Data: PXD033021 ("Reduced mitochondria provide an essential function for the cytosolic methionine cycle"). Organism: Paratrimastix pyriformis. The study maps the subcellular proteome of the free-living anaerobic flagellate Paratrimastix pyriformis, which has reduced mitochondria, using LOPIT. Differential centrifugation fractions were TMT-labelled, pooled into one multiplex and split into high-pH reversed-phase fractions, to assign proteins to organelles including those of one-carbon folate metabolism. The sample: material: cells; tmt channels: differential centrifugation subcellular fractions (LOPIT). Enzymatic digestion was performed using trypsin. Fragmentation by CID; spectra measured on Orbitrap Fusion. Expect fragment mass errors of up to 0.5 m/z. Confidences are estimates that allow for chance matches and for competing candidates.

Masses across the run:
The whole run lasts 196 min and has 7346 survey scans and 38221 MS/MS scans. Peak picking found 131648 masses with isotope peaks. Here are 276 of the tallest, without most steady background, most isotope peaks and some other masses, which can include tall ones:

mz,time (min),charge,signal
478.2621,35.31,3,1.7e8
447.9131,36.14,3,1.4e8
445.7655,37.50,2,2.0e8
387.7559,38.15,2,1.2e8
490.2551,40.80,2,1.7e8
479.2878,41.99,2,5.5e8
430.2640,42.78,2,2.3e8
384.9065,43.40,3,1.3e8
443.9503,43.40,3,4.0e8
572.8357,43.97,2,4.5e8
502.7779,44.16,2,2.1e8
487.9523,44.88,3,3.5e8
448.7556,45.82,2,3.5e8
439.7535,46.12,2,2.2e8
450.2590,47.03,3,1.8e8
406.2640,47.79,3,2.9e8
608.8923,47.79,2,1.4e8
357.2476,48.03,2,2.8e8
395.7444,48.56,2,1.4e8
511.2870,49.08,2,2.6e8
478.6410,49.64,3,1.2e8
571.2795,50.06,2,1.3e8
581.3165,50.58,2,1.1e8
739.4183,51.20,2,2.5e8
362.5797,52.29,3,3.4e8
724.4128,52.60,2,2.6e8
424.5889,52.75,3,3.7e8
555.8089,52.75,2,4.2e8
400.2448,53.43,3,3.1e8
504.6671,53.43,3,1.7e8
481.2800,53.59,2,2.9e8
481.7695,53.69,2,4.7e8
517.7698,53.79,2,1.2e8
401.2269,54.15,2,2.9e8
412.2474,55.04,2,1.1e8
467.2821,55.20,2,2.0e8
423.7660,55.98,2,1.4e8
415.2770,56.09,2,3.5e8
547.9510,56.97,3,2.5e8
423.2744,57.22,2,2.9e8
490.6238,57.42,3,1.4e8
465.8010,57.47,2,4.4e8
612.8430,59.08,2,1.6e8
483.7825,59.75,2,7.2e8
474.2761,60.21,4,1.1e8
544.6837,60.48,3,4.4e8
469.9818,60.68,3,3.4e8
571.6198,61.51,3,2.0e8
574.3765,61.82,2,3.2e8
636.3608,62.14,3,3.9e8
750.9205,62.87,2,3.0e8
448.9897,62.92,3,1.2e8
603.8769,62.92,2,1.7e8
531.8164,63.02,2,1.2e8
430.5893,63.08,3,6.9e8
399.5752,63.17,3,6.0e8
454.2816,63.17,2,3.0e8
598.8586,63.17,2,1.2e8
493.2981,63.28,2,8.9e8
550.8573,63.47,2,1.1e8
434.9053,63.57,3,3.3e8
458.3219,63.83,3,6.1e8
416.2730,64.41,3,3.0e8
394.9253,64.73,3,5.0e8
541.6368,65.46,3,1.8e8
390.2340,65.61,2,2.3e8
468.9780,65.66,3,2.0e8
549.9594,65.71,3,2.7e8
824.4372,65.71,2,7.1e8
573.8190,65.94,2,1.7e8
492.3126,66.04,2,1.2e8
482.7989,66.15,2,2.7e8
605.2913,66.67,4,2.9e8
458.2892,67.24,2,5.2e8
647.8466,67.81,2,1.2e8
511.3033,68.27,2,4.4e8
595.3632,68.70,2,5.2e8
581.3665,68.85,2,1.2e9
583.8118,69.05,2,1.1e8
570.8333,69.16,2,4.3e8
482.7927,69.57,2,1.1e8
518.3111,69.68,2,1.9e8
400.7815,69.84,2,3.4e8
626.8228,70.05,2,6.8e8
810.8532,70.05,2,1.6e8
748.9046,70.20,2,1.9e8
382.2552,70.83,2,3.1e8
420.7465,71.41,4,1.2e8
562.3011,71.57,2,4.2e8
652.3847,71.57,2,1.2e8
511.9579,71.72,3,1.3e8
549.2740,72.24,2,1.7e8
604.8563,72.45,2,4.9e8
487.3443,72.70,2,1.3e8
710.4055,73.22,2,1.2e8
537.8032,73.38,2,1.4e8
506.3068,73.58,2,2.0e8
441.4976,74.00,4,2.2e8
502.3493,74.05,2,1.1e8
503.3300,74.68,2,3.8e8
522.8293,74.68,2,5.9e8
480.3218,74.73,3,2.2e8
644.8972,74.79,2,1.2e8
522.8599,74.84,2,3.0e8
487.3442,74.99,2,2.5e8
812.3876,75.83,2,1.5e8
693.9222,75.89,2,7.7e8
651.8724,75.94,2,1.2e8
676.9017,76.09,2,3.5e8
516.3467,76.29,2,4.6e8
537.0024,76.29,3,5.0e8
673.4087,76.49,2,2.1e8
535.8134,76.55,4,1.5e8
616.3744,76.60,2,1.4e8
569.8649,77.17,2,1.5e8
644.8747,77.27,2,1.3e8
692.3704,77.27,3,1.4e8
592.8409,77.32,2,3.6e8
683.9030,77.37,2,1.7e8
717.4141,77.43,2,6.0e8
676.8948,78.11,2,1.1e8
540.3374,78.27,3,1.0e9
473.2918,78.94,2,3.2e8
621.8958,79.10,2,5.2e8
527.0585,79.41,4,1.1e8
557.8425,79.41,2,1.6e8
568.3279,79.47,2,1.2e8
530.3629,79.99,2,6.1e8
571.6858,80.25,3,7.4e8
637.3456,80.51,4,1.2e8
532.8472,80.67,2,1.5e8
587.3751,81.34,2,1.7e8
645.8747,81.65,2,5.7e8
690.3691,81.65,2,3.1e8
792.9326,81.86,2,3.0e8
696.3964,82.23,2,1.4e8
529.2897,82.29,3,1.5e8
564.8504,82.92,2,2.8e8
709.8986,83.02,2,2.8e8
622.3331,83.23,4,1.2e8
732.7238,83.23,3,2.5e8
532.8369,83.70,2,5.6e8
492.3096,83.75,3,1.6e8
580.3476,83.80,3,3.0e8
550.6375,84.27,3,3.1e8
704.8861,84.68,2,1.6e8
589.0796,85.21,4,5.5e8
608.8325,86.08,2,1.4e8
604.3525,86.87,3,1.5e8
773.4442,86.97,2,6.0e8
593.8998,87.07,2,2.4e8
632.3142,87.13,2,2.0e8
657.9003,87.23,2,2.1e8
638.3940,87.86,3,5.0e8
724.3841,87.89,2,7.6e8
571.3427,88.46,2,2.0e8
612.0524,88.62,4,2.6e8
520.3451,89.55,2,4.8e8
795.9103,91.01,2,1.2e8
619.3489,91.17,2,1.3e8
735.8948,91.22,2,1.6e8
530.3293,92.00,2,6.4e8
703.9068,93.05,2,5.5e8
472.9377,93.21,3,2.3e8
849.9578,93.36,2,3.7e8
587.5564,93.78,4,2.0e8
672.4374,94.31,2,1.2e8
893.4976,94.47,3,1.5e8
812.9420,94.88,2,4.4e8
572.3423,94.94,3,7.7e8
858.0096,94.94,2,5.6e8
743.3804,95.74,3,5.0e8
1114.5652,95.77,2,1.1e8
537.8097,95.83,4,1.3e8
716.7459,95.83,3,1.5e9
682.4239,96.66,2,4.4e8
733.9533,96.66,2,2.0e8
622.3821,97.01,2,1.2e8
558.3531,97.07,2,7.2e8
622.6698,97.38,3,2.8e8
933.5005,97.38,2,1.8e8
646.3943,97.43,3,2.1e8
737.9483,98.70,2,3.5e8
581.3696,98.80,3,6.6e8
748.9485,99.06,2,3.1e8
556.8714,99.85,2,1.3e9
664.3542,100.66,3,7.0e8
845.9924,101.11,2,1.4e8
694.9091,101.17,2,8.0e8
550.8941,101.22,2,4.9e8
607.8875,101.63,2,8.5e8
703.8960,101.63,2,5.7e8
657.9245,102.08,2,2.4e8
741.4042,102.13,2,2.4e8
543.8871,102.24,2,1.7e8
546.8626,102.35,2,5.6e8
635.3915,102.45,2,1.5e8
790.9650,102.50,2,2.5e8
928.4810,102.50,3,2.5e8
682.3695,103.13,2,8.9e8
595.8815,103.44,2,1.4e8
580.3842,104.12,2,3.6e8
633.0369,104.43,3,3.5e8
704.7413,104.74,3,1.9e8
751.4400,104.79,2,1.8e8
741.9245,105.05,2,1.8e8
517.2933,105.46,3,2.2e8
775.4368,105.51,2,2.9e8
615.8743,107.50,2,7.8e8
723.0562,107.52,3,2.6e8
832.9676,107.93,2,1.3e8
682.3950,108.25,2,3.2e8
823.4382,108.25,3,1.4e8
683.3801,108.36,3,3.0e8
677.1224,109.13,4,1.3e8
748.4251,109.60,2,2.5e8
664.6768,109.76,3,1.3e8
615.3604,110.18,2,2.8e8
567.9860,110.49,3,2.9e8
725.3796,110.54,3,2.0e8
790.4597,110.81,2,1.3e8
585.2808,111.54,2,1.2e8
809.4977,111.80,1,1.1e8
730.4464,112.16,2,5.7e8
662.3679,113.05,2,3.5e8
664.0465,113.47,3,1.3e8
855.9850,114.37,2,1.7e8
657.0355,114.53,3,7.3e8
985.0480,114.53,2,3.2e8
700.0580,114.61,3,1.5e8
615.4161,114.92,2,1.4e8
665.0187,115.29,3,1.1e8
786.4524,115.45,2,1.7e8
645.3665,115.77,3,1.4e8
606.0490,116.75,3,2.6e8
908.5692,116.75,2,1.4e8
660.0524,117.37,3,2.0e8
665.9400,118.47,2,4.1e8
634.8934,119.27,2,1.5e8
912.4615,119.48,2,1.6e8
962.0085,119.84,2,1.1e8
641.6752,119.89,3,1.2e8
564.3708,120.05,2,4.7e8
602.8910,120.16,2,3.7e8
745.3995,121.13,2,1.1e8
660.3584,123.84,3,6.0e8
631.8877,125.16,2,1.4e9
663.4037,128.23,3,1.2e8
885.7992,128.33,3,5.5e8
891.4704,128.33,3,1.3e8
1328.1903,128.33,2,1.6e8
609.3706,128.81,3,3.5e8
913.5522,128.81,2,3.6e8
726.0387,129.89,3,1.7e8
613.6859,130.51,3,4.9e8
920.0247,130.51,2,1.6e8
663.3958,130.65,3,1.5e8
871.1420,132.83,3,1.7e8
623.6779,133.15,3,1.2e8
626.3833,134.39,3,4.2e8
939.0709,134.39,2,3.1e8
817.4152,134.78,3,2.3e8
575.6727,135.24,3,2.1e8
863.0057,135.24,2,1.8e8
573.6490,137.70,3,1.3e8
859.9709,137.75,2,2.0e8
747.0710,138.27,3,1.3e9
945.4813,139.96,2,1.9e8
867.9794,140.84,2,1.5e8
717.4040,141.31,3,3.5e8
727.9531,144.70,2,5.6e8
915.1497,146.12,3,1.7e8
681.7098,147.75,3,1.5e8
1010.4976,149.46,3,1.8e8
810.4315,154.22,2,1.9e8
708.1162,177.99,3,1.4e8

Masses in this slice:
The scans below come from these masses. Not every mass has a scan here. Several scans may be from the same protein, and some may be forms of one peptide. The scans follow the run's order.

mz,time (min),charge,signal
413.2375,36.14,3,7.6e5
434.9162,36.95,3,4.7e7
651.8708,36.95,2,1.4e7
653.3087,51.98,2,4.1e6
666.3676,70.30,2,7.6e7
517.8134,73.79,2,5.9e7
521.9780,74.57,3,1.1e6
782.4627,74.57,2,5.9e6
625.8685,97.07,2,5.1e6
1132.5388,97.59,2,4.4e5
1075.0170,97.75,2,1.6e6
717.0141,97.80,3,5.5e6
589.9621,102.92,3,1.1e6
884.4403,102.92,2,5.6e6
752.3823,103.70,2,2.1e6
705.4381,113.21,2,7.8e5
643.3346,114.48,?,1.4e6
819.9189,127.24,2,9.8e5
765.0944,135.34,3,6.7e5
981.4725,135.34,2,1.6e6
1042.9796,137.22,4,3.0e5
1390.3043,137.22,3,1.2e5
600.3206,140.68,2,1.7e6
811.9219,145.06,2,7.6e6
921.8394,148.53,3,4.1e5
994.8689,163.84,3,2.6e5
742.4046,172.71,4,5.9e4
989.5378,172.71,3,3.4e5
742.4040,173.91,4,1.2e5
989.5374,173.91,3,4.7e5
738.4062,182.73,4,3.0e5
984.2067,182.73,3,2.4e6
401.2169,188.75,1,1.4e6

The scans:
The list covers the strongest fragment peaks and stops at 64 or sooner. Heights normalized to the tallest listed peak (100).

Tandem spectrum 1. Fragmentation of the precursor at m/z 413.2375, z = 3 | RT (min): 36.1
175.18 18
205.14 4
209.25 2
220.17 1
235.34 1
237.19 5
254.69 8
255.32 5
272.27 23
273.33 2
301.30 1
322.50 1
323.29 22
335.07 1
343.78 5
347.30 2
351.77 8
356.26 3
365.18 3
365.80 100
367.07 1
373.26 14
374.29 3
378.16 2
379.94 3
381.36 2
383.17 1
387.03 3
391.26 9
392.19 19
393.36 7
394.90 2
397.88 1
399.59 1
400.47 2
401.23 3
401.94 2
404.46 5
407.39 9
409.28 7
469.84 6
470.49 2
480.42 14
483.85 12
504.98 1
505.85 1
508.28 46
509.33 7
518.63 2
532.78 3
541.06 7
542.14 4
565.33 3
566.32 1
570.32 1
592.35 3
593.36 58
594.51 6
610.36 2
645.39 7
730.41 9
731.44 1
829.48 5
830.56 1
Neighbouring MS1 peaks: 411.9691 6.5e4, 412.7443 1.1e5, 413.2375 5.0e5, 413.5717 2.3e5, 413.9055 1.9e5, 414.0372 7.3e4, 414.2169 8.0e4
Shortlist:
1. (tmt)-SYIHVHPR, probability 99%
From: Tenascin (PAPYR_951, A0ABQ8UT77)
Identified fragments: y1 = 175.18 | y3^2+ = 205.14 | y4^2+ = 254.69 | y2 = 272.27 | y5^2+ = 323.29 | b4^2+ = 365.80 | y6^2+ = 379.94 | y3-H2O = 391.26 | y3-NH3 = 392.19 | y3-NH3 M+1 = 393.36 | prec-H2O^3+ = 407.39 | y3 = 409.28 | b2 = 480.42 | b6^2+ = 483.85 | y4 = 508.28 | y4 M+1 = 509.33 | a3 = 565.33 | b3 = 593.36 | b3 M+1 = 594.51 | y5 = 645.39 | b4 = 730.41 | b4 M+1 = 731.44 | b5 = 829.48 | b5 M+1 = 830.56

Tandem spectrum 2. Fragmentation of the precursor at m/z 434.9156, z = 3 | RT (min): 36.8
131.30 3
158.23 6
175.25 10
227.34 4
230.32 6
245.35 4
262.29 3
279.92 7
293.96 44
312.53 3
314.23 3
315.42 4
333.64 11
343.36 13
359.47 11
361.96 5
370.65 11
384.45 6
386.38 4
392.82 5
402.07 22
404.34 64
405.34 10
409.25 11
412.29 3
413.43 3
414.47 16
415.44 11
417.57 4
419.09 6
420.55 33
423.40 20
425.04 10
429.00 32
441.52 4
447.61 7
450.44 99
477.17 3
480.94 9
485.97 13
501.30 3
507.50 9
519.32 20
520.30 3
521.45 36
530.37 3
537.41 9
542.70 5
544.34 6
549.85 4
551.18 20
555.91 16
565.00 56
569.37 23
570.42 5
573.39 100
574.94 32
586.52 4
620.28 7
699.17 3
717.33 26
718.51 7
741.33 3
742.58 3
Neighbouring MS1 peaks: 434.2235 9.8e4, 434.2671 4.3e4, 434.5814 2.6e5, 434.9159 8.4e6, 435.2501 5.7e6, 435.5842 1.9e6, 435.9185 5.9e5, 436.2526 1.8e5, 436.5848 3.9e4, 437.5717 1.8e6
Shortlist:
1. (tmt)-ISRPTDAASR, probability 99%
From: Tenascin (PAPYR_951, A0ABQ8UT77)
Identified fragments: y1 = 175.25 | y2 = 262.29 | b3^2+ = 293.96 | b1 = 343.36 | y7^2+ = 359.47 | y4-H2O = 386.38 | b5^2+ = 392.82 | y4 = 404.34 | y4 M+1 = 405.34 | prec-H2O^3+ = 429.00 | b6^2+ = 450.44 | y9^2+ = 480.94 | b7^2+ = 485.97 | y5-H2O = 501.30 | y5 = 519.32 | y5 M+1 = 520.30 | b8^2+ = 521.45 | b9-H2O^2+ = 555.91 | b9^2+ = 565.00 | b3-NH3 = 569.37 | b3-NH3 M+1 = 570.42 | b3 = 586.52 | y7 = 717.33 | y7 M+1 = 718.51

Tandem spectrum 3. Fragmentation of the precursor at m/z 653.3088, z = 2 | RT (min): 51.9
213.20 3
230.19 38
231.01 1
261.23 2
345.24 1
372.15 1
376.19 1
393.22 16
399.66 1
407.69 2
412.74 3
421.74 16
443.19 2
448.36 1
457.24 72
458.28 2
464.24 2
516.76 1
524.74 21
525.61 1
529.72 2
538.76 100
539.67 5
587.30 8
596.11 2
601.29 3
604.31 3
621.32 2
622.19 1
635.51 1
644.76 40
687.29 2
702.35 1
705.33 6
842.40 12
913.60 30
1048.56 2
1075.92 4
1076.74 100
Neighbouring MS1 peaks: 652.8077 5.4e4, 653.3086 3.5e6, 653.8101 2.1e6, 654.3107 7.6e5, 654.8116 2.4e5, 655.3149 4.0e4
Shortlist:
1. (tmt)-DC(cam)VTHAYPN, probability 99%
From: Tenascin (PAPYR_951, A0ABQ8UT77)
Identified fragments: y2-NH3 = 213.20 | y2 = 230.19 | b1 = 345.24 | y3 = 393.22 | b5-H2O^2+ = 412.74 | b5^2+ = 421.74 | b6^2+ = 457.24 | b7^2+ = 538.76 | b8^2+ or b3-NH3 = 587.30 | y5 = 601.29 | b3 = 604.31 | prec-H2O^2+ = 644.76 | b4 = 705.33 | b5 = 842.40 | b6 = 913.60

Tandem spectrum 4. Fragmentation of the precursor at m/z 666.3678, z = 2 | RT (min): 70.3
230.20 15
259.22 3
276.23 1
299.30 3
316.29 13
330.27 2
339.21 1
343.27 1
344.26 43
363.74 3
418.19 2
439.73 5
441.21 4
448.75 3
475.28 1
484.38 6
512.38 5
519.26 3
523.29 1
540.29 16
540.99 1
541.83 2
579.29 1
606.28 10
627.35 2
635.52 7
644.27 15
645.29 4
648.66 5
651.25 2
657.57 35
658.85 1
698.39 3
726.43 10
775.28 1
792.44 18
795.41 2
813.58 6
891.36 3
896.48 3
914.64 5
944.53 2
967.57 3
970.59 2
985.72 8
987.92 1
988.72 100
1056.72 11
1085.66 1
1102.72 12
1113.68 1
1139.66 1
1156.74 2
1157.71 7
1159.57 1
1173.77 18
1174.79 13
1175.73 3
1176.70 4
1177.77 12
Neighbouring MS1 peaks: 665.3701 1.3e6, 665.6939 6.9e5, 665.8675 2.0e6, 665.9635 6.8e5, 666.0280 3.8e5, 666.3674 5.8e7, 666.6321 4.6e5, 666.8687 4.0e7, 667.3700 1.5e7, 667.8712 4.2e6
Shortlist:
1. (tmt)-NPVWSTAATR, probability 99%
From: Tenascin (PAPYR_951, A0ABQ8UT77)
Identified fragments: y2-NH3 = 259.22 | y2 = 276.23 | a1 = 316.29 | y3-NH3 = 330.27 | b1 = 344.26 | b2 = 441.21 | a3 = 512.38 | y5 = 519.26 | b3 = 540.29 | y6 = 606.28 | prec-H2O^2+ = 657.57 | a4 = 698.39 | b4 = 726.43 | y7 = 792.44 | b5-H2O = 795.41 | b5 = 813.58 | y8 = 891.36 | b6-H2O = 896.48 | b6 = 914.64 | b7-H2O = 967.57 | y9-H2O = 970.59 | b7 = 985.72 | y9 = 988.72 | b8 = 1056.72 | b9 = 1157.71

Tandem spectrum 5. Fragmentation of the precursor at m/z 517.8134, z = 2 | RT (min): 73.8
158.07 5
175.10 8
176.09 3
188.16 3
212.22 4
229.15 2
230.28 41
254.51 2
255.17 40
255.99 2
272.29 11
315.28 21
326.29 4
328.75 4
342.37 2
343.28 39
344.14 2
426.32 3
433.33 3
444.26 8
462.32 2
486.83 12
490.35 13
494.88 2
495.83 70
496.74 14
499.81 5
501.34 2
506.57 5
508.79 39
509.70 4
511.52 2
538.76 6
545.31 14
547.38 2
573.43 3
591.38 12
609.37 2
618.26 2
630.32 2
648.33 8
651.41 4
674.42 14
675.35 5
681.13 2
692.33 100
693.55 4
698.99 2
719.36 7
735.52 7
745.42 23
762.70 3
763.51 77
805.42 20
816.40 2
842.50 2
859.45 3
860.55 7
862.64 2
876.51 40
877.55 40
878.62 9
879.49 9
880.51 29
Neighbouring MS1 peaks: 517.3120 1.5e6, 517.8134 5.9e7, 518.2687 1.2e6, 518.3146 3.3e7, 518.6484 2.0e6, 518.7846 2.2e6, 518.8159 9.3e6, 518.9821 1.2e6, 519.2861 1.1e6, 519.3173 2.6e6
Shortlist:
1. (tmt)-IFTTAPR, probability 99%
From: Tenascin (PAPYR_951, A0ABQ8UT77)
Identified fragments: y1-NH3 = 158.07 | y1 = 175.10 | y2-NH3 = 255.17 | y2 = 272.29 | a1 = 315.28 | y3-NH3 = 326.29 | b1 or y3 = 343.28 | y4-H2O = 426.32 | y4 = 444.26 | a2 = 462.32 | b2 = 490.35 | prec-H2O^2+ = 508.79 | y5 = 545.31 | b3-H2O = 573.43 | b3 = 591.38 | b4-H2O or y6-H2O = 674.42 | y6 = 692.33 | a5 = 735.52 | b5-H2O = 745.42 | b5 = 763.51 | b6-H2O = 842.50 | b6 = 860.55

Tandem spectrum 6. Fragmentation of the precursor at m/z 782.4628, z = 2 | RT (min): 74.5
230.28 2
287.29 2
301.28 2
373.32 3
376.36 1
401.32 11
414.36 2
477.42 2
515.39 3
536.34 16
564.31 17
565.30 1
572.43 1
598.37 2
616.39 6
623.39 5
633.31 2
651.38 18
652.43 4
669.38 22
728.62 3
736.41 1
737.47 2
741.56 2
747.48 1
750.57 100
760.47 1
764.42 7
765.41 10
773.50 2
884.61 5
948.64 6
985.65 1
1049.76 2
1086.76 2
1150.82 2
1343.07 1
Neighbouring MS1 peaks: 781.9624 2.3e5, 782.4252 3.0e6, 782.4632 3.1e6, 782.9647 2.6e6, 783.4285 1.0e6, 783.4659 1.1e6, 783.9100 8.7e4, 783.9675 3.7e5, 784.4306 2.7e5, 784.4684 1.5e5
Shortlist:
1. (tmt)-ALTTPQM(ox)VTK(tmt), probability 90%
From: Tenascin (PAPYR_951, A0ABQ8UT77)
Identified fragments: b1 = 301.28 | y1 = 376.36 | b2 = 414.36 | y2 = 477.42 | b3 = 515.39 | b4 = 616.39 | y9-H2O^2+ = 623.39 | y6 = 948.64

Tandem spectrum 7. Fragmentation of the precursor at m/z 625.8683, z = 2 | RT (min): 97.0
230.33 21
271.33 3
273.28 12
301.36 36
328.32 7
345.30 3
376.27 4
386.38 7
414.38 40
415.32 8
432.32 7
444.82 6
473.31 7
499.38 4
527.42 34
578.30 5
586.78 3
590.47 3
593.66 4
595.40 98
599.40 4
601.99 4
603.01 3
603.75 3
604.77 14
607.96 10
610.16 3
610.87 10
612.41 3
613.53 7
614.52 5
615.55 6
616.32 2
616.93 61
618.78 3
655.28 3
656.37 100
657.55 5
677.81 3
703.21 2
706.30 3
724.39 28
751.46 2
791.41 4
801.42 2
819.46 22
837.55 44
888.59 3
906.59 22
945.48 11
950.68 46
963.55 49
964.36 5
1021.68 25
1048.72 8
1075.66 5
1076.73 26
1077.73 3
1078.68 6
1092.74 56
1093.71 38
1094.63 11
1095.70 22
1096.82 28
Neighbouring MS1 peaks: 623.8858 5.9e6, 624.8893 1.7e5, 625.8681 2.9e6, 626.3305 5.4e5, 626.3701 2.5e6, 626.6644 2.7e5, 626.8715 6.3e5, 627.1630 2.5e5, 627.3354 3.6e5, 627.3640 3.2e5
Shortlist:
1. (tmt)-ALLEYSGIR, probability 99%
From: Tenascin (PAPYR_951, A0ABQ8UT77)
Identified fragments: y2-NH3 = 271.33 | a1 = 273.28 | b1 = 301.36 | y3-NH3 = 328.32 | y3 = 345.30 | a2 = 386.38 | b2 = 414.38 | y4 = 432.32 | a3 = 499.38 | b3 = 527.42 | y5-NH3 = 578.30 | y5 = 595.40 | prec-H2O^2+ = 616.93 | b4 = 656.37 | b4 M+1 = 657.55 | y6 = 724.39 | b5 or y7-H2O = 819.46 | y7 = 837.55 | b6-H2O = 888.59 | b6 = 906.59 | b7-H2O = 945.48 | y8 = 950.68 | b7 = 963.55 | b7 M+1 = 964.36 | a8 = 1048.72 | b8 = 1076.73 | b8 M+1 = 1077.73

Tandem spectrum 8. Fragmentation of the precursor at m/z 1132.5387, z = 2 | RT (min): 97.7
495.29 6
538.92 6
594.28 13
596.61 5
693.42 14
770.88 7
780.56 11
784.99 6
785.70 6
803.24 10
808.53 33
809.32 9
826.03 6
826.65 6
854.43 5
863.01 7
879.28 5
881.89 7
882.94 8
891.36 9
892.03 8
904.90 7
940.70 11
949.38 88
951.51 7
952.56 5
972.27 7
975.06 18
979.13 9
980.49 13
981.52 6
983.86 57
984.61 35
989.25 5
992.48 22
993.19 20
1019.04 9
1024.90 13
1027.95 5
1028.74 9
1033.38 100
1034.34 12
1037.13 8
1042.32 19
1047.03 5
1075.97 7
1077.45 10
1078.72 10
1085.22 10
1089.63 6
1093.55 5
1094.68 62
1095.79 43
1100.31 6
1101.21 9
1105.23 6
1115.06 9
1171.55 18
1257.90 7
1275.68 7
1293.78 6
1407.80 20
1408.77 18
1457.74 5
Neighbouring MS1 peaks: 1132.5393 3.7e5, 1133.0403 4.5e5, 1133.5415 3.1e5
Shortlist:
1. (tmt)-HQVVDATNPTDC(cam)TLDSVY, probability 99%
From: Tenascin (PAPYR_951, A0ABQ8UT77)
Identified fragments: b2 = 495.29 | b3 = 594.28 | b4 = 693.42 | a5 = 780.56 | b5 = 808.53 | b15^2+ = 949.38 | y8 = 972.27 | b7 = 980.49 | b7 M+1 = 981.52 | b16^2+ = 992.48 | b17^2+ = 1042.32 | b8-NH3 = 1077.45 | b8 = 1094.68 | b8 M+1 = 1095.79 | b10-NH3 = 1275.68 | b11 = 1407.80 | b11 M+1 = 1408.77

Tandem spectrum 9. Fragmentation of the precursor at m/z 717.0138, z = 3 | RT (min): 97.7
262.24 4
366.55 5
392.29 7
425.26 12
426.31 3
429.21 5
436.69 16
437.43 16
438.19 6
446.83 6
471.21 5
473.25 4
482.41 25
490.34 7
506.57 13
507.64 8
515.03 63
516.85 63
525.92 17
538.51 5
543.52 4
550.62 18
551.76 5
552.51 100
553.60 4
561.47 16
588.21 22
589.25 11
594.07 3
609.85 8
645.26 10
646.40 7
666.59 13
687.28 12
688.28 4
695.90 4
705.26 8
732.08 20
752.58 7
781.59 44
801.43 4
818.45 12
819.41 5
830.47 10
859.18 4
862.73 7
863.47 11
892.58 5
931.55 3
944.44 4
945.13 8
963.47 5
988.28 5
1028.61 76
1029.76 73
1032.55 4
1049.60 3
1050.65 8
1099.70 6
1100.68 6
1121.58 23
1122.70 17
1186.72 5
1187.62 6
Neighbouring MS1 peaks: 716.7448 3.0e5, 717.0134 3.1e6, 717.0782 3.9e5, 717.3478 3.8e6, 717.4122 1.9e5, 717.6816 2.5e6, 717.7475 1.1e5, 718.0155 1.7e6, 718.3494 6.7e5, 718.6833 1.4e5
Shortlist:
1. (tmt)-AQSESC(cam)ASAPLMVYYSR, probability 99%
From: Tenascin (PAPYR_951, A0ABQ8UT77)
Identified fragments: y2 = 262.24 | y3 = 425.26 | y3 M+1 = 426.31 | b2 = 429.21 | b7^2+ = 482.41 | y8^2+ = 515.03 | b8-H2O^2+ = 516.85 | b8^2+ = 525.92 | y9^2+ = 550.62 | b9-H2O^2+ = 552.51 | b9^2+ = 561.47 | y4 = 588.21 | y4 M+1 = 589.25 | y10^2+ = 594.07 | b10^2+ = 609.85 | b4 = 645.26 | b11^2+ = 666.59 | y5 = 687.28 | y5 M+1 = 688.28 | b12^2+ = 732.08 | b13^2+ = 781.59 | y6-NH3 = 801.43 | y6 = 818.45 | y6 M+1 = 819.41 | b6 = 892.58 | y7 = 931.55 | b15^2+ = 944.44 | b7 = 963.47 | y8 = 1028.61 | b8-H2O = 1032.55 | b8 = 1050.65 | y9 = 1099.70 | b9 = 1121.58 | b9 M+1 = 1122.70 | y10 = 1186.72

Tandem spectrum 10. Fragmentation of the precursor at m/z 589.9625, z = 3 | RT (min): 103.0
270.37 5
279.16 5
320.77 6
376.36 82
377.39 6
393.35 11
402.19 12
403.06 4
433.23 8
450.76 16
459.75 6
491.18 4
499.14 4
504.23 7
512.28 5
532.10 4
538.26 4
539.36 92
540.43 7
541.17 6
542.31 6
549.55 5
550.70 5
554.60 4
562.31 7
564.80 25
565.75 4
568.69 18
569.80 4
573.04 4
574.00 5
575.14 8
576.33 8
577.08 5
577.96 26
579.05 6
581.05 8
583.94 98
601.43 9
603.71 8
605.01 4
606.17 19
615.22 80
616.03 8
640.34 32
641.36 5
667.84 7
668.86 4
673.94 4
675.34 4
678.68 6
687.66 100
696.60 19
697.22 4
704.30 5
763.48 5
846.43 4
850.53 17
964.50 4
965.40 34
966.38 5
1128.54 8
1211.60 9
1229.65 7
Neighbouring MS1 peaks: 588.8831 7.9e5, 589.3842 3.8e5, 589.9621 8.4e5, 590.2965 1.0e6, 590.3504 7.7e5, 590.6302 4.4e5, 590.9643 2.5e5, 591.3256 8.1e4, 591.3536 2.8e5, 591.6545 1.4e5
Shortlist:
1. (tmt)-MYYYDYTYK(tmt), probability 99%
From: Tenascin (PAPYR_951, A0ABQ8UT77)
Identified fragments: y3^2+ = 320.77 | y1 = 376.36 | y1 M+1 = 377.39 | y4-H2O^2+ = 393.35 | y4^2+ = 402.19 | y5-H2O^2+ = 450.76 | y5^2+ = 459.75 | y2 = 539.36 | y2 M+1 = 540.43 | b6^2+ = 564.80 | prec-H2O^3+ = 583.94 | b7-H2O^2+ = 606.17 | b7^2+ = 615.22 | y3 = 640.34 | y3 M+1 = 641.36 | b3 or b8-H2O^2+ = 687.66 | y8^2+ = 704.30 | b4 = 850.53 | b5 = 965.40 | b5 M+1 = 966.38 | b6 = 1128.54 | b7-H2O = 1211.60 | b7 = 1229.65

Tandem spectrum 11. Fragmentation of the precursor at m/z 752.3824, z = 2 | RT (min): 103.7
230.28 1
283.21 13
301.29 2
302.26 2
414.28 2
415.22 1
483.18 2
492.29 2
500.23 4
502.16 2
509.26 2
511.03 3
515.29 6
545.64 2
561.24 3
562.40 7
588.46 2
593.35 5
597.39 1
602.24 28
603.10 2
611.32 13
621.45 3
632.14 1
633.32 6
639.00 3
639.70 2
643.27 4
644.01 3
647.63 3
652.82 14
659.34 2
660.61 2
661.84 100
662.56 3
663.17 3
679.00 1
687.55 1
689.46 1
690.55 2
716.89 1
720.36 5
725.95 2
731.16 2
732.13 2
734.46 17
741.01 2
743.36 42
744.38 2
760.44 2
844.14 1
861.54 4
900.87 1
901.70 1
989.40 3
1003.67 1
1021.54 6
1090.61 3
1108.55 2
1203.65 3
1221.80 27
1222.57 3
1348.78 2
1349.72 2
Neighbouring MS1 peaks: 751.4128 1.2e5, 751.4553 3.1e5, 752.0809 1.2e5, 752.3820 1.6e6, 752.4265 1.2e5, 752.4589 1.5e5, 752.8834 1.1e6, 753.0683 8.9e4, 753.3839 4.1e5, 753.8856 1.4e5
Shortlist:
1. (tmt)-ATLSGTTC(cam)SLTY, probability 99%
From: Tenascin (PAPYR_951, A0ABQ8UT77)
Identified fragments: y2 = 283.21 | b1 = 301.29 | b3 = 515.29 | b4 = 602.24 | b4 M+1 = 603.10 | y5 = 643.27 | prec-H2O^2+ = 743.36 | b6 = 760.44 | b7 = 861.54 | y9 = 989.40 | b8 = 1021.54 | b9-H2O = 1090.61 | b9 = 1108.55 | b10 = 1221.80

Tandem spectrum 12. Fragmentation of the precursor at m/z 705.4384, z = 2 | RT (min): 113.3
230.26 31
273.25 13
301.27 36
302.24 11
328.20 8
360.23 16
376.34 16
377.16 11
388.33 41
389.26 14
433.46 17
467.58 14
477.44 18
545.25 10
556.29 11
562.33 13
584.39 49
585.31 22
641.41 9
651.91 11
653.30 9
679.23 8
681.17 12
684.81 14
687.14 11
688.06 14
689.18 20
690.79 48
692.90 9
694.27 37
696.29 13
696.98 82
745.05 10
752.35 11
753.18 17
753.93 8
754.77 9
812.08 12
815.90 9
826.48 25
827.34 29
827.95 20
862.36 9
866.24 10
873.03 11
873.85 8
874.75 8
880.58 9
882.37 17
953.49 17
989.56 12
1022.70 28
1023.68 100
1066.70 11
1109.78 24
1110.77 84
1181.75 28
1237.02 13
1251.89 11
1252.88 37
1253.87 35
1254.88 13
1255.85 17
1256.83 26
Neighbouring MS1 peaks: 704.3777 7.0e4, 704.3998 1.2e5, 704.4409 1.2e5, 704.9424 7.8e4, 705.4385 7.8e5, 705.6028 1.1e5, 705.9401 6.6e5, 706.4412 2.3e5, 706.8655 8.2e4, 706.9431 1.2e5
Shortlist:
1. (tmt)-ASPVPALSLGLR, probability 99%
From: Tenascin (PAPYR_951, A0ABQ8UT77)
Identified fragments: a1 = 273.25 | b1 = 301.27 | a2 = 360.23 | b2 = 388.33 | b2 M+1 = 389.26 | y5 = 545.25 | b4 = 584.39 | b4 M+1 = 585.31 | y6-NH3 = 641.41 | y8 = 826.48 | y10 = 1022.70 | y11 = 1109.78

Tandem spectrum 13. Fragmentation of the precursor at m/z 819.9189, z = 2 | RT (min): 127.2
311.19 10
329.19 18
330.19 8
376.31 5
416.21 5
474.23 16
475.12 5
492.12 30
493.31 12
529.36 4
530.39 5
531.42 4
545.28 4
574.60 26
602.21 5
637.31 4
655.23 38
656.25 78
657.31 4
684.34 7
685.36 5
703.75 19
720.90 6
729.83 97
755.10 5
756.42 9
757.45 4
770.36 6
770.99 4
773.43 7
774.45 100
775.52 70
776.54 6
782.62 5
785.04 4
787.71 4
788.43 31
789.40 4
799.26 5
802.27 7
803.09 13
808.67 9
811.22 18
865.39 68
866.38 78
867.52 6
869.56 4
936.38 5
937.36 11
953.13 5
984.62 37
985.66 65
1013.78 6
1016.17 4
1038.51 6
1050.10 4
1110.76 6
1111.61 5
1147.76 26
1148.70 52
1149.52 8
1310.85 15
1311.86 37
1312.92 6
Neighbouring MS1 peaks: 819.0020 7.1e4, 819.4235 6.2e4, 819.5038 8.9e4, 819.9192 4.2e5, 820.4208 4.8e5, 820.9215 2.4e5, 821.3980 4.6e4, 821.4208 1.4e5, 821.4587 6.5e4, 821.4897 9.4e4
Shortlist:
1. (tmt)-TISATAPIYYM(ox)Y, probability 99%
From: Tenascin (PAPYR_951, A0ABQ8UT77)
Identified fragments: y2-H2O = 311.19 | y2 = 329.19 | a2 = 416.21 | y3-H2O = 474.23 | y3-H2O M+1 = 475.12 | y3 = 492.12 | y3 M+1 = 493.31 | b4 = 602.21 | y4-H2O = 637.31 | y4 = 655.23 | b6-H2O = 756.42 | b6-H2O M+1 = 757.45 | b6 = 774.45 | prec-H2O^2+ = 811.22 | y6 = 865.39 | y7 = 936.38 | b8 = 984.62 | b9 = 1147.76 | b10 = 1310.85

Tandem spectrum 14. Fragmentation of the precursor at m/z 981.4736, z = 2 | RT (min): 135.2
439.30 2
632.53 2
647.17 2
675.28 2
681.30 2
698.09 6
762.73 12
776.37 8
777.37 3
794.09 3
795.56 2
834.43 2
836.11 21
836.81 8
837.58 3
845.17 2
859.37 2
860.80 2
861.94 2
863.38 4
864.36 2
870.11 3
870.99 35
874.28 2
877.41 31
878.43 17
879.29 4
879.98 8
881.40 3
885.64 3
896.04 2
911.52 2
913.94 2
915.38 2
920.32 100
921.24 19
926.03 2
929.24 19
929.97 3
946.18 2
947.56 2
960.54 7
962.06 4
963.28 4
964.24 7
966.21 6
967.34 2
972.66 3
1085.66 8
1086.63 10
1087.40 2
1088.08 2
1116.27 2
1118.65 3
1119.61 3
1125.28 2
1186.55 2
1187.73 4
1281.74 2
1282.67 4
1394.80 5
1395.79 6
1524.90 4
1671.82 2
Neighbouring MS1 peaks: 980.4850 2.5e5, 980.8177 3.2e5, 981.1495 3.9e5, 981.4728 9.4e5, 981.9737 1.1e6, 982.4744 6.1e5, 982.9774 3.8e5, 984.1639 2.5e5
Shortlist:
1. (tmt)-GEQMTTPGSYIEFSVS, probability 90%
From: Tenascin (PAPYR_951, A0ABQ8UT77)
Identified fragments: y4 = 439.30 | b5 = 776.37 | b5 M+1 = 777.37 | b6-H2O = 859.37 | b6 = 877.41 | b6 M+1 = 878.43 | prec-H2O^2+ = 972.66 | y10 = 1085.66 | b9 = 1118.65 | y11 = 1186.55 | b10 = 1281.74 | b11 = 1394.80 | b11 M+1 = 1395.79

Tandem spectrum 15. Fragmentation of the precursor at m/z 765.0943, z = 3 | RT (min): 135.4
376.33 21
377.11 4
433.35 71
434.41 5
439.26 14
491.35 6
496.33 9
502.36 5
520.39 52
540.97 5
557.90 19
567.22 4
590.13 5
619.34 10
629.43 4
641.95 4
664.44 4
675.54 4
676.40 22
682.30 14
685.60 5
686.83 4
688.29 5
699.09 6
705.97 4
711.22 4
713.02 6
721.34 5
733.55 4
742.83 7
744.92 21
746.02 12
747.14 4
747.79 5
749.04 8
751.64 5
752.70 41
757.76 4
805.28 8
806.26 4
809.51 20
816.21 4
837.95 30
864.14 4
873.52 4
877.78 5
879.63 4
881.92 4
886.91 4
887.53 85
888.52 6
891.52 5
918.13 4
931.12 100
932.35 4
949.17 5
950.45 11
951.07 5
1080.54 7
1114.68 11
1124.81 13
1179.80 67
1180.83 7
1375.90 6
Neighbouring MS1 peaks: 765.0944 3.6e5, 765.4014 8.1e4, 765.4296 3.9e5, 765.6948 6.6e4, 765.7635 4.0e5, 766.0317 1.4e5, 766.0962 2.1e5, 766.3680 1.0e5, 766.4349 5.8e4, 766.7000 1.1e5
Shortlist:
1. (tmt)-FASIDTTDVPVIEGVSGK(tmt), probability 99%
From: Tenascin (PAPYR_951, A0ABQ8UT77)
Identified fragments: y1 = 376.33 | y2 = 433.35 | y2 M+1 = 434.41 | y3-H2O = 502.36 | y3 = 520.39 | y9^2+ = 557.90 | y4 = 619.34 | y5 = 676.40 | b12^2+ = 744.92 | b13^2+ = 809.51 | b14^2+ = 837.95 | b15^2+ = 887.53 | b16^2+ = 931.12 | b8 = 1080.54 | y9 = 1114.68 | b9 = 1179.80 | b9 M+1 = 1180.83

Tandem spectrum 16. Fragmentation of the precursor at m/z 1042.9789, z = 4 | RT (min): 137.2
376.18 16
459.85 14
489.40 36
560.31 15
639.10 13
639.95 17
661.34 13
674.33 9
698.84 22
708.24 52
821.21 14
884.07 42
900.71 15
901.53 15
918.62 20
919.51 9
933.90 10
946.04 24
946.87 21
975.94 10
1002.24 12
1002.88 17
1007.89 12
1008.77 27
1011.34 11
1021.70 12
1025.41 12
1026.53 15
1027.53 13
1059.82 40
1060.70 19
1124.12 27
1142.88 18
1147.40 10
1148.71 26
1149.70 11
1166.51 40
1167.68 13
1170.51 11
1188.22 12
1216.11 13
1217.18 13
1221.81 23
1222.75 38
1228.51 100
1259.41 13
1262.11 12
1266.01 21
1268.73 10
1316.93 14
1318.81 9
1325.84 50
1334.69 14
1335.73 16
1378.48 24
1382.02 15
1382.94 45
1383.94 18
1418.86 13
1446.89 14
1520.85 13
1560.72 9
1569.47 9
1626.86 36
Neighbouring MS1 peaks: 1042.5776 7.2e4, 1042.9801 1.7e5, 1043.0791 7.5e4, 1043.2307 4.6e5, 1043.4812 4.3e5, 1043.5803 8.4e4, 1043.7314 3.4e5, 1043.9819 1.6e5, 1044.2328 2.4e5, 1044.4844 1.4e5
Shortlist:
1. TSSLVGEAC(cam)NEWSVDC(cam)QQDTTC(cam)LLHPFDPC(cam)TALK(tmt), probability 90%
From: Tenascin (PAPYR_951, A0ABQ8UT77)
Identified fragments: y1 = 376.18 | y6^2+ = 459.85 | y2 = 489.40 | y3 = 560.31 | y4 = 661.34 | b7 = 674.33 | y10^2+ = 708.24 | y20^3+ = 884.07 | y6 = 918.62 | y6 M+1 = 919.51 | y22^3+ = 946.04 | b18^2+ = 1026.53 | y16^2+ = 1059.82 | b11 = 1148.71 | b11 M+1 = 1149.70 | b12 = 1334.69 | b24^2+ = 1378.48 | b25^2+ = 1446.89 | b14 = 1520.85

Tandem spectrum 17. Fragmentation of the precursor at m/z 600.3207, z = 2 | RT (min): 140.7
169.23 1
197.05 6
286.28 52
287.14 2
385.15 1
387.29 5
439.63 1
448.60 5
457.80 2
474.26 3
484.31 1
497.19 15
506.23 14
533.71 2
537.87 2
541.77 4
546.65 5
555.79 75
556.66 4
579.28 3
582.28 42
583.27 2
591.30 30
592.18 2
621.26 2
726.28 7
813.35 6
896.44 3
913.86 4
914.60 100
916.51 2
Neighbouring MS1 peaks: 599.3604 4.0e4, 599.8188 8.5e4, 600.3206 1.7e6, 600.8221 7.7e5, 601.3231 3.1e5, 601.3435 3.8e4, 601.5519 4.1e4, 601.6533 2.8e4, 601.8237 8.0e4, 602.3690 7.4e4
Shortlist:
1. (tmt)-AFMFSTPVA, probability 99%
From: Tenascin (PAPYR_951, A0ABQ8UT77)
Identified fragments: y3 = 286.28 | y4 = 387.29 | y5 = 474.26 | b3 = 579.28 | prec-H2O^2+ = 591.30 | b4 = 726.28 | b5 = 813.35 | b6-H2O = 896.44 | b6 = 914.60

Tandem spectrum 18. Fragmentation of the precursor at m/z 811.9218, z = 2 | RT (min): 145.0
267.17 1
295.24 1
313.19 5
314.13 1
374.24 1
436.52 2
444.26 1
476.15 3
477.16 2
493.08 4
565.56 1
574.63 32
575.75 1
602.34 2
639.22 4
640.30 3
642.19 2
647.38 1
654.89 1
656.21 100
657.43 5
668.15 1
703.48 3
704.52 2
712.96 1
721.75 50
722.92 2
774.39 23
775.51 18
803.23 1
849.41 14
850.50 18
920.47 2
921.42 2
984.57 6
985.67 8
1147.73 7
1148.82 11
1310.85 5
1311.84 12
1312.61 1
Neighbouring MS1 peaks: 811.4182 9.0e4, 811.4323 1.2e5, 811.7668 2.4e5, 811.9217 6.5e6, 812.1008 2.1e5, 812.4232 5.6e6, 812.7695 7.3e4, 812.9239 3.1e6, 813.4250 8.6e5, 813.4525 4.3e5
Compared with scan 13, the neutral mass is about 15.99 Da lighter. Recurring here: that scan's b4, b6, b8, b9 and b10. Moved by the same mass: that scan's y2 to 313.19, y3 to 476.15, y4 to 639.22, y6 to 849.41.
Shortlist:
1. (tmt)-TISATAPIYYMY, probability 99%
From: Tenascin (PAPYR_951, A0ABQ8UT77)
Identified fragments: y2 = 313.19 | b2 = 444.26 | y3 = 476.15 | b4 = 602.34 | y4 = 639.22 | b5 = 703.48 | b5 M+1 = 704.52 | b6 = 774.39 | y6 = 849.41 | b8 = 984.57 | b9 = 1147.73 | b10 = 1310.85

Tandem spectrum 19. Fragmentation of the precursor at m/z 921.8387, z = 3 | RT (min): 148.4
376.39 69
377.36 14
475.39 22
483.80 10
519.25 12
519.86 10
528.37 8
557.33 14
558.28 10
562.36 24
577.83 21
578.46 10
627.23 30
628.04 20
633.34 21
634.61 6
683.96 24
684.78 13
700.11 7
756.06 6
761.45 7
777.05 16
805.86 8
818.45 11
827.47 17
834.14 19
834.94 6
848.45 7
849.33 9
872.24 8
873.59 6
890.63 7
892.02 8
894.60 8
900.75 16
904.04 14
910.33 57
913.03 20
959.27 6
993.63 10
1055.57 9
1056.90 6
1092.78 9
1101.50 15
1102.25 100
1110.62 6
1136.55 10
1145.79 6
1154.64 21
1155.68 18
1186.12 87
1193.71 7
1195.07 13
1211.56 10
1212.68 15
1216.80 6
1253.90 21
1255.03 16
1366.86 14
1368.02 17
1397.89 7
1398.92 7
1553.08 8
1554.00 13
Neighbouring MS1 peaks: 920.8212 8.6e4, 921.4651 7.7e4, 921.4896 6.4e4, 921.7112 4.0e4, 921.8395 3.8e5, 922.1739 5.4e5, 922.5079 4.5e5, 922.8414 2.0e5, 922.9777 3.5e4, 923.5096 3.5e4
Shortlist:
1. (tmt)-LDVPASATAVVLWTDM(ox)SQASVK(tmt), probability 99%
From: Tenascin (PAPYR_951, A0ABQ8UT77)
Identified fragments: y1 = 376.39 | y1 M+1 = 377.36 | y2 = 475.39 | b9^2+ = 528.37 | b3 = 557.33 | y3 = 562.36 | b10^2+ = 577.83 | b11^2+ = 627.23 | y4 = 633.34 | b12^2+ = 683.96 | y11^2+ = 756.06 | y5 = 761.45 | b13^2+ = 777.05 | b14-H2O^2+ = 818.45 | b14^2+ = 827.47 | y6 = 848.45 | y14^2+ = 890.63 | b9 or y18^2+ = 1055.57 | b19-H2O^2+ = 1092.78 | b19^2+ = 1101.50 | y8 = 1110.62 | b10 = 1154.64 | b10 M+1 = 1155.68 | y9-H2O = 1193.71 | b21^2+ = 1195.07 | y9 = 1211.56 | b12 = 1366.86 | y10 = 1397.89 | y10 M+1 = 1398.92 | b13 = 1553.08

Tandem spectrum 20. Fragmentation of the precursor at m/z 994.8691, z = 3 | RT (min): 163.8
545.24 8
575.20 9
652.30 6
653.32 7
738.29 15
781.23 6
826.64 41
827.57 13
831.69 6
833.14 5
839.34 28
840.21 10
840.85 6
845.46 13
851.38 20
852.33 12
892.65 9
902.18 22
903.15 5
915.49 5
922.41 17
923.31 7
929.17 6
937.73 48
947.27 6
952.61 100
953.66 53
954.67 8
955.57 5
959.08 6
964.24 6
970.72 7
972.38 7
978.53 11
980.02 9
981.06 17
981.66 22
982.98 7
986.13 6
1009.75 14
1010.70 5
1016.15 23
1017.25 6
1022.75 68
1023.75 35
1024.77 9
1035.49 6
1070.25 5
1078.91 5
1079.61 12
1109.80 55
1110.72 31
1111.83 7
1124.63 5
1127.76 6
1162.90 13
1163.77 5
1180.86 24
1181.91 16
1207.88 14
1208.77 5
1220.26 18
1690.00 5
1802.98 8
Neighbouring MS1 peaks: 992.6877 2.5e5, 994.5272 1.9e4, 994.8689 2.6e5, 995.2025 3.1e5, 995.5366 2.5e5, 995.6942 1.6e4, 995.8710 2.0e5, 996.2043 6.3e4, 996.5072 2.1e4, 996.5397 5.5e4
Against scan 12, the neutral mass is about 1572.72 Da heavier. The peaks in common include scan 12's y8, y10 and y11.
Shortlist:
1. (tmt)-IYM(ox)SVLPSAGM(ox)DYLASPVPALSLGLR, probability 90%
From: Tenascin (PAPYR_951, A0ABQ8UT77)
Identified fragments: b3 = 653.32 | y8 = 826.64 | y8 M+1 = 827.57 | b13^2+ = 845.46 | b14^2+ = 902.18 | b15^2+ = 937.73 | b6 = 952.61 | b6 M+1 = 953.66 | b16^2+ = 981.06 | y20^2+ = 1016.15 | y10 = 1022.75 | y10 M+1 = 1023.75 | b18-H2O^2+ = 1070.25 | y11 = 1109.80 | y11 M+1 = 1110.72 | b19^2+ = 1127.76 | y12-H2O or b20^2+ = 1162.90 | y12 = 1180.86 | y12 M+1 = 1181.91 | b9 = 1207.88 | b9 M+1 = 1208.77 | b13 = 1690.00 | b14 = 1802.98

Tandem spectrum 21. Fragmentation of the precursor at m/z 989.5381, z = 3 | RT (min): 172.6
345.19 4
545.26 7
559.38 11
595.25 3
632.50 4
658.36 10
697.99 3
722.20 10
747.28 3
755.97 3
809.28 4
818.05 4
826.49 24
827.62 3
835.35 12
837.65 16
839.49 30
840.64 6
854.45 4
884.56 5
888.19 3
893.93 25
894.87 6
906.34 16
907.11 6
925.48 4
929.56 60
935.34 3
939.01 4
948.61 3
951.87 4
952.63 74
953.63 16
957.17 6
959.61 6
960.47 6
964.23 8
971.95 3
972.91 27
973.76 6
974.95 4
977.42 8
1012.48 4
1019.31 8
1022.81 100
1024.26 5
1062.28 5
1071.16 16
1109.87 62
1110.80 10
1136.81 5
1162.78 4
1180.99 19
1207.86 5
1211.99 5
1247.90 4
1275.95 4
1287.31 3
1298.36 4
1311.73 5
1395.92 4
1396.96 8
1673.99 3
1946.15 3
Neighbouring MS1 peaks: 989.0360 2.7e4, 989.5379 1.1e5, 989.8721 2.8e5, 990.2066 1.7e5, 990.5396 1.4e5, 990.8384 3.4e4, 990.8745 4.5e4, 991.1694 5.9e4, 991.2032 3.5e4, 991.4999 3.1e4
Against scan 20, this peptide measures about 15.99 Da lighter. The peaks in common include scan 20's b6, b9, y8, y10, y11 and y12. Shifted by that mass, divided by the ion's charge: that scan's b13 to 1673.99, b13^2+ to 837.65, b14^2+ to 893.93, b15^2+ to 929.56, b16^2+ to 972.91.
Shortlist:
1. (tmt)-IYM(ox)SVLPSAGMDYLASPVPALSLGLR, probability 99%
From: Tenascin (PAPYR_951, A0ABQ8UT77)
Identified fragments: y3 = 345.19 | y5 = 545.26 | y6 = 658.36 | y8 = 826.49 | y8 M+1 = 827.62 | b13^2+ = 837.65 | b5 = 839.49 | b5 M+1 = 840.64 | b14^2+ = 893.93 | y9 = 925.48 | b15^2+ = 929.56 | b6 = 952.63 | b6 M+1 = 953.63 | y19^2+ = 959.61 | b16-H2O^2+ = 964.23 | b16^2+ = 972.91 | y10 = 1022.81 | b18-H2O^2+ = 1062.28 | b18^2+ = 1071.16 | y11 = 1109.87 | y11 M+1 = 1110.80 | b8 = 1136.81 | y12-H2O = 1162.78 | y12 = 1180.99 | b9 = 1207.86 | b21^2+ = 1211.99 | b23^2+ = 1311.73 | b11 = 1395.92 | b25^2+ = 1396.96 | b13 = 1673.99

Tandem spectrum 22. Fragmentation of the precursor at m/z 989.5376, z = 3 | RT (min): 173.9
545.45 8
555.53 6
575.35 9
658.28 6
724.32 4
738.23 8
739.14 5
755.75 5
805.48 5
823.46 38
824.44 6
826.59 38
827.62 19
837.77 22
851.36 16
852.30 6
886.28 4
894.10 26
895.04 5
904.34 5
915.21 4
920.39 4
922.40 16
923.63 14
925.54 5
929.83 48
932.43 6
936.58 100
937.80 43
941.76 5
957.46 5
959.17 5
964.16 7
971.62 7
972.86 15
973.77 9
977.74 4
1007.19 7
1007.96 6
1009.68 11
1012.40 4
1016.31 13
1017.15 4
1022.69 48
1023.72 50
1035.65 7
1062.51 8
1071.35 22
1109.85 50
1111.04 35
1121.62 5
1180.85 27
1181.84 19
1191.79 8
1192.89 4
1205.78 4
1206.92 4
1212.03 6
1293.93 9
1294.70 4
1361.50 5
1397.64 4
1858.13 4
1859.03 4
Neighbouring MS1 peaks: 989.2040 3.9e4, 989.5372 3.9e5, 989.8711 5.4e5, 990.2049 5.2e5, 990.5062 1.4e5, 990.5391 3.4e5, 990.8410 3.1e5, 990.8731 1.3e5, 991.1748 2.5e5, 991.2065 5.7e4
The same precursor as scan 21. A modification may sit on another residue here, which would move the fragments between the two sites. Shared peaks include scan 21's b16^2+, b18^2+, y5, y8, y9, y10, y11 and y12.
Shortlist:
1. (tmt)-IYMSVLPSAGM(ox)DYLASPVPALSLGLR, probability 99%
From: Tenascin (PAPYR_951, A0ABQ8UT77)
Identified fragments: y5 = 545.45 | y11^2+ = 555.53 | b4 = 724.32 | b5-H2O = 805.48 | b5 = 823.46 | b5 M+1 = 824.44 | y8 = 826.59 | y8 M+1 = 827.62 | b13^2+ = 837.77 | y16-H2O^2+ or y16-NH3^2+ = 851.36 | b14^2+ = 894.10 | y18-H2O^2+ = 915.21 | y9 = 925.54 | b15^2+ = 929.83 | b6 = 936.58 | b16-H2O^2+ = 964.16 | b16^2+ = 972.86 | y20-H2O^2+ = 1007.19 | y20^2+ = 1016.31 | y10 = 1022.69 | b18^2+ = 1071.35 | y11 = 1109.85 | y11 M+1 = 1111.04 | y12 = 1180.85 | y12 M+1 = 1181.84 | b9 = 1191.79 | b9 M+1 = 1192.89 | y13 = 1293.93 | b15 = 1858.13 | b15 M+1 = 1859.03

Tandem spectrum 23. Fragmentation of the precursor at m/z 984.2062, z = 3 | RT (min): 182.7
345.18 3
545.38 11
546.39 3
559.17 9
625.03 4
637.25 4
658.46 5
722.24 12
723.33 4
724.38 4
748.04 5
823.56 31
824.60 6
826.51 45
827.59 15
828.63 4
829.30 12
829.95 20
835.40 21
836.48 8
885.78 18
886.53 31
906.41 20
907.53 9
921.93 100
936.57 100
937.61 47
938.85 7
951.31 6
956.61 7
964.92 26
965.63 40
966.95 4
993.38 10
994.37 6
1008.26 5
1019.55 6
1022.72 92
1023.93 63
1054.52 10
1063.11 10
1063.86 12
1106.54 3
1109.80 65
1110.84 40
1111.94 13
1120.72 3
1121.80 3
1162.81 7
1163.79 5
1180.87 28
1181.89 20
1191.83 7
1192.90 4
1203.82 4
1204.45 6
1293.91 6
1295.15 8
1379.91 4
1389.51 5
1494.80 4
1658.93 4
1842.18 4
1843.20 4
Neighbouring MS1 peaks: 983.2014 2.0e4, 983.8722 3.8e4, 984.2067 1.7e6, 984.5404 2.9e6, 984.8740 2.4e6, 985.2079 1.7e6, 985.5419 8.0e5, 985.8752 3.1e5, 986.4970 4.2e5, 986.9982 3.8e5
Relative to scan 22, the neutral mass is about 15.99 Da lighter. The peaks in common include scan 22's b6, b9, y5, y8, y10, y11, y12 and y13. Shifted by that mass, divided by the ion's charge: scan 22's b13^2+ to 829.30, b14^2+ to 885.78, b15 to 1842.18, b15^2+ to 921.93, b16^2+ to 964.92.
Shortlist:
1. (tmt)-IYMSVLPSAGMDYLASPVPALSLGLR, probability 99%
From: Tenascin (PAPYR_951, A0ABQ8UT77)
Identified fragments: y3 = 345.18 | y5 = 545.38 | y5 M+1 = 546.39 | y6 = 658.46 | b5 = 823.56 | b5 M+1 = 824.60 | y8 = 826.51 | y8 M+1 = 827.59 | b13^2+ = 829.30 | b14^2+ = 885.78 | b15^2+ = 921.93 | b6 = 936.57 | b6 M+1 = 937.61 | b16^2+ = 964.92 | y20^2+ = 1008.26 | y10 = 1022.72 | b18-H2O^2+ or b18-NH3^2+ = 1054.52 | b18^2+ = 1063.11 | y11 = 1109.80 | y11 M+1 = 1110.84 | b8 = 1120.72 | y12-H2O = 1162.81 | y12 = 1180.87 | y12 M+1 = 1181.89 | b9 = 1191.83 | b9 M+1 = 1192.90 | b21^2+ = 1203.82 | y13 = 1293.91 | b12 = 1494.80 | b15 = 1842.18 | b15 M+1 = 1843.20

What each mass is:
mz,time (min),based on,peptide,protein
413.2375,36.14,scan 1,(tmt)-SYIHVHPR,Tenascin (A0ABQ8UT77)
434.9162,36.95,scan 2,(tmt)-ISRPTDAASR,Tenascin (A0ABQ8UT77)
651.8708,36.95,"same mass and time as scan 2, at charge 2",(tmt)-ISRPTDAASR,Tenascin (A0ABQ8UT77)
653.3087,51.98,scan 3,(tmt)-DC(cam)VTHAYPN,Tenascin (A0ABQ8UT77)
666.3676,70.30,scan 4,(tmt)-NPVWSTAATR,Tenascin (A0ABQ8UT77)
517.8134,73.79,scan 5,(tmt)-IFTTAPR,Tenascin (A0ABQ8UT77)
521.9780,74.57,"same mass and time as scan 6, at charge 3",(tmt)-ALTTPQM(ox)VTK(tmt),Tenascin (A0ABQ8UT77)
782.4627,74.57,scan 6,(tmt)-ALTTPQM(ox)VTK(tmt),Tenascin (A0ABQ8UT77)
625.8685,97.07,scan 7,(tmt)-ALLEYSGIR,Tenascin (A0ABQ8UT77)
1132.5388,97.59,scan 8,(tmt)-HQVVDATNPTDC(cam)TLDSVY,Tenascin (A0ABQ8UT77)
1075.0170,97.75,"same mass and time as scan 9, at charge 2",(tmt)-AQSESC(cam)ASAPLMVYYSR,Tenascin (A0ABQ8UT77)
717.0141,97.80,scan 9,(tmt)-AQSESC(cam)ASAPLMVYYSR,Tenascin (A0ABQ8UT77)
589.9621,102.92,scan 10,(tmt)-MYYYDYTYK(tmt),Tenascin (A0ABQ8UT77)
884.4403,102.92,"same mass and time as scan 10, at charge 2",(tmt)-MYYYDYTYK(tmt),Tenascin (A0ABQ8UT77)
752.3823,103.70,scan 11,(tmt)-ATLSGTTC(cam)SLTY,Tenascin (A0ABQ8UT77)
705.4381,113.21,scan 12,(tmt)-ASPVPALSLGLR,Tenascin (A0ABQ8UT77)
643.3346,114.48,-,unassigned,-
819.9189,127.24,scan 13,(tmt)-TISATAPIYYM(ox)Y,Tenascin (A0ABQ8UT77)
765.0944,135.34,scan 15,(tmt)-FASIDTTDVPVIEGVSGK(tmt),Tenascin (A0ABQ8UT77)
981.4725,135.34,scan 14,(tmt)-GEQMTTPGSYIEFSVS,Tenascin (A0ABQ8UT77)
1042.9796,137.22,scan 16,TSSLVGEAC(cam)NEWSVDC(cam)QQDTTC(cam)LLHPFDPC(cam)TALK(tmt),Tenascin (A0ABQ8UT77)
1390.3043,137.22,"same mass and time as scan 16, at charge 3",TSSLVGEAC(cam)NEWSVDC(cam)QQDTTC(cam)LLHPFDPC(cam)TALK(tmt),Tenascin (A0ABQ8UT77)
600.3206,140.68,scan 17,(tmt)-AFMFSTPVA,Tenascin (A0ABQ8UT77)
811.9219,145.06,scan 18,(tmt)-TISATAPIYYMY,Tenascin (A0ABQ8UT77)
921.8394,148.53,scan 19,(tmt)-LDVPASATAVVLWTDM(ox)SQASVK(tmt),Tenascin (A0ABQ8UT77)
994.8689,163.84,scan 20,(tmt)-IYM(ox)SVLPSAGM(ox)DYLASPVPALSLGLR,Tenascin (A0ABQ8UT77)
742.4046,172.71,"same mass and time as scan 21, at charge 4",(tmt)-IYM(ox)SVLPSAGMDYLASPVPALSLGLR,Tenascin (A0ABQ8UT77)
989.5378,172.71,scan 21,(tmt)-IYM(ox)SVLPSAGMDYLASPVPALSLGLR,Tenascin (A0ABQ8UT77)
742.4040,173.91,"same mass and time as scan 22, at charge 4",(tmt)-IYMSVLPSAGM(ox)DYLASPVPALSLGLR,Tenascin (A0ABQ8UT77)
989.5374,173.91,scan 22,(tmt)-IYMSVLPSAGM(ox)DYLASPVPALSLGLR,Tenascin (A0ABQ8UT77)
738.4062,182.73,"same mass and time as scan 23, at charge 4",(tmt)-IYMSVLPSAGMDYLASPVPALSLGLR,Tenascin (A0ABQ8UT77)
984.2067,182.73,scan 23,(tmt)-IYMSVLPSAGMDYLASPVPALSLGLR,Tenascin (A0ABQ8UT77)
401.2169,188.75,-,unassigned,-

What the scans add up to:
- Scans 1, 2, 3, 4, 5, 6, 7, 8, 9, 10, 11, 12, 13, 14, 15, 16, 17, 18, 19, 20, 21, 22 and 23: 19 peptides of Tenascin (PAPYR_951, A0ABQ8UT77). These scans cover residues 1708-1741, 1761-1770, 1775-1793, 1858-1883, 2073-2089, 2145-2162, 2206-2223, 2226-2234, 2265-2273, 2363-2370, 2452-2461, 2601-2616, 2652-2661, 2717-2728, 2763-2784, 2803-2809 and 2868-2876 of its 3574 residues.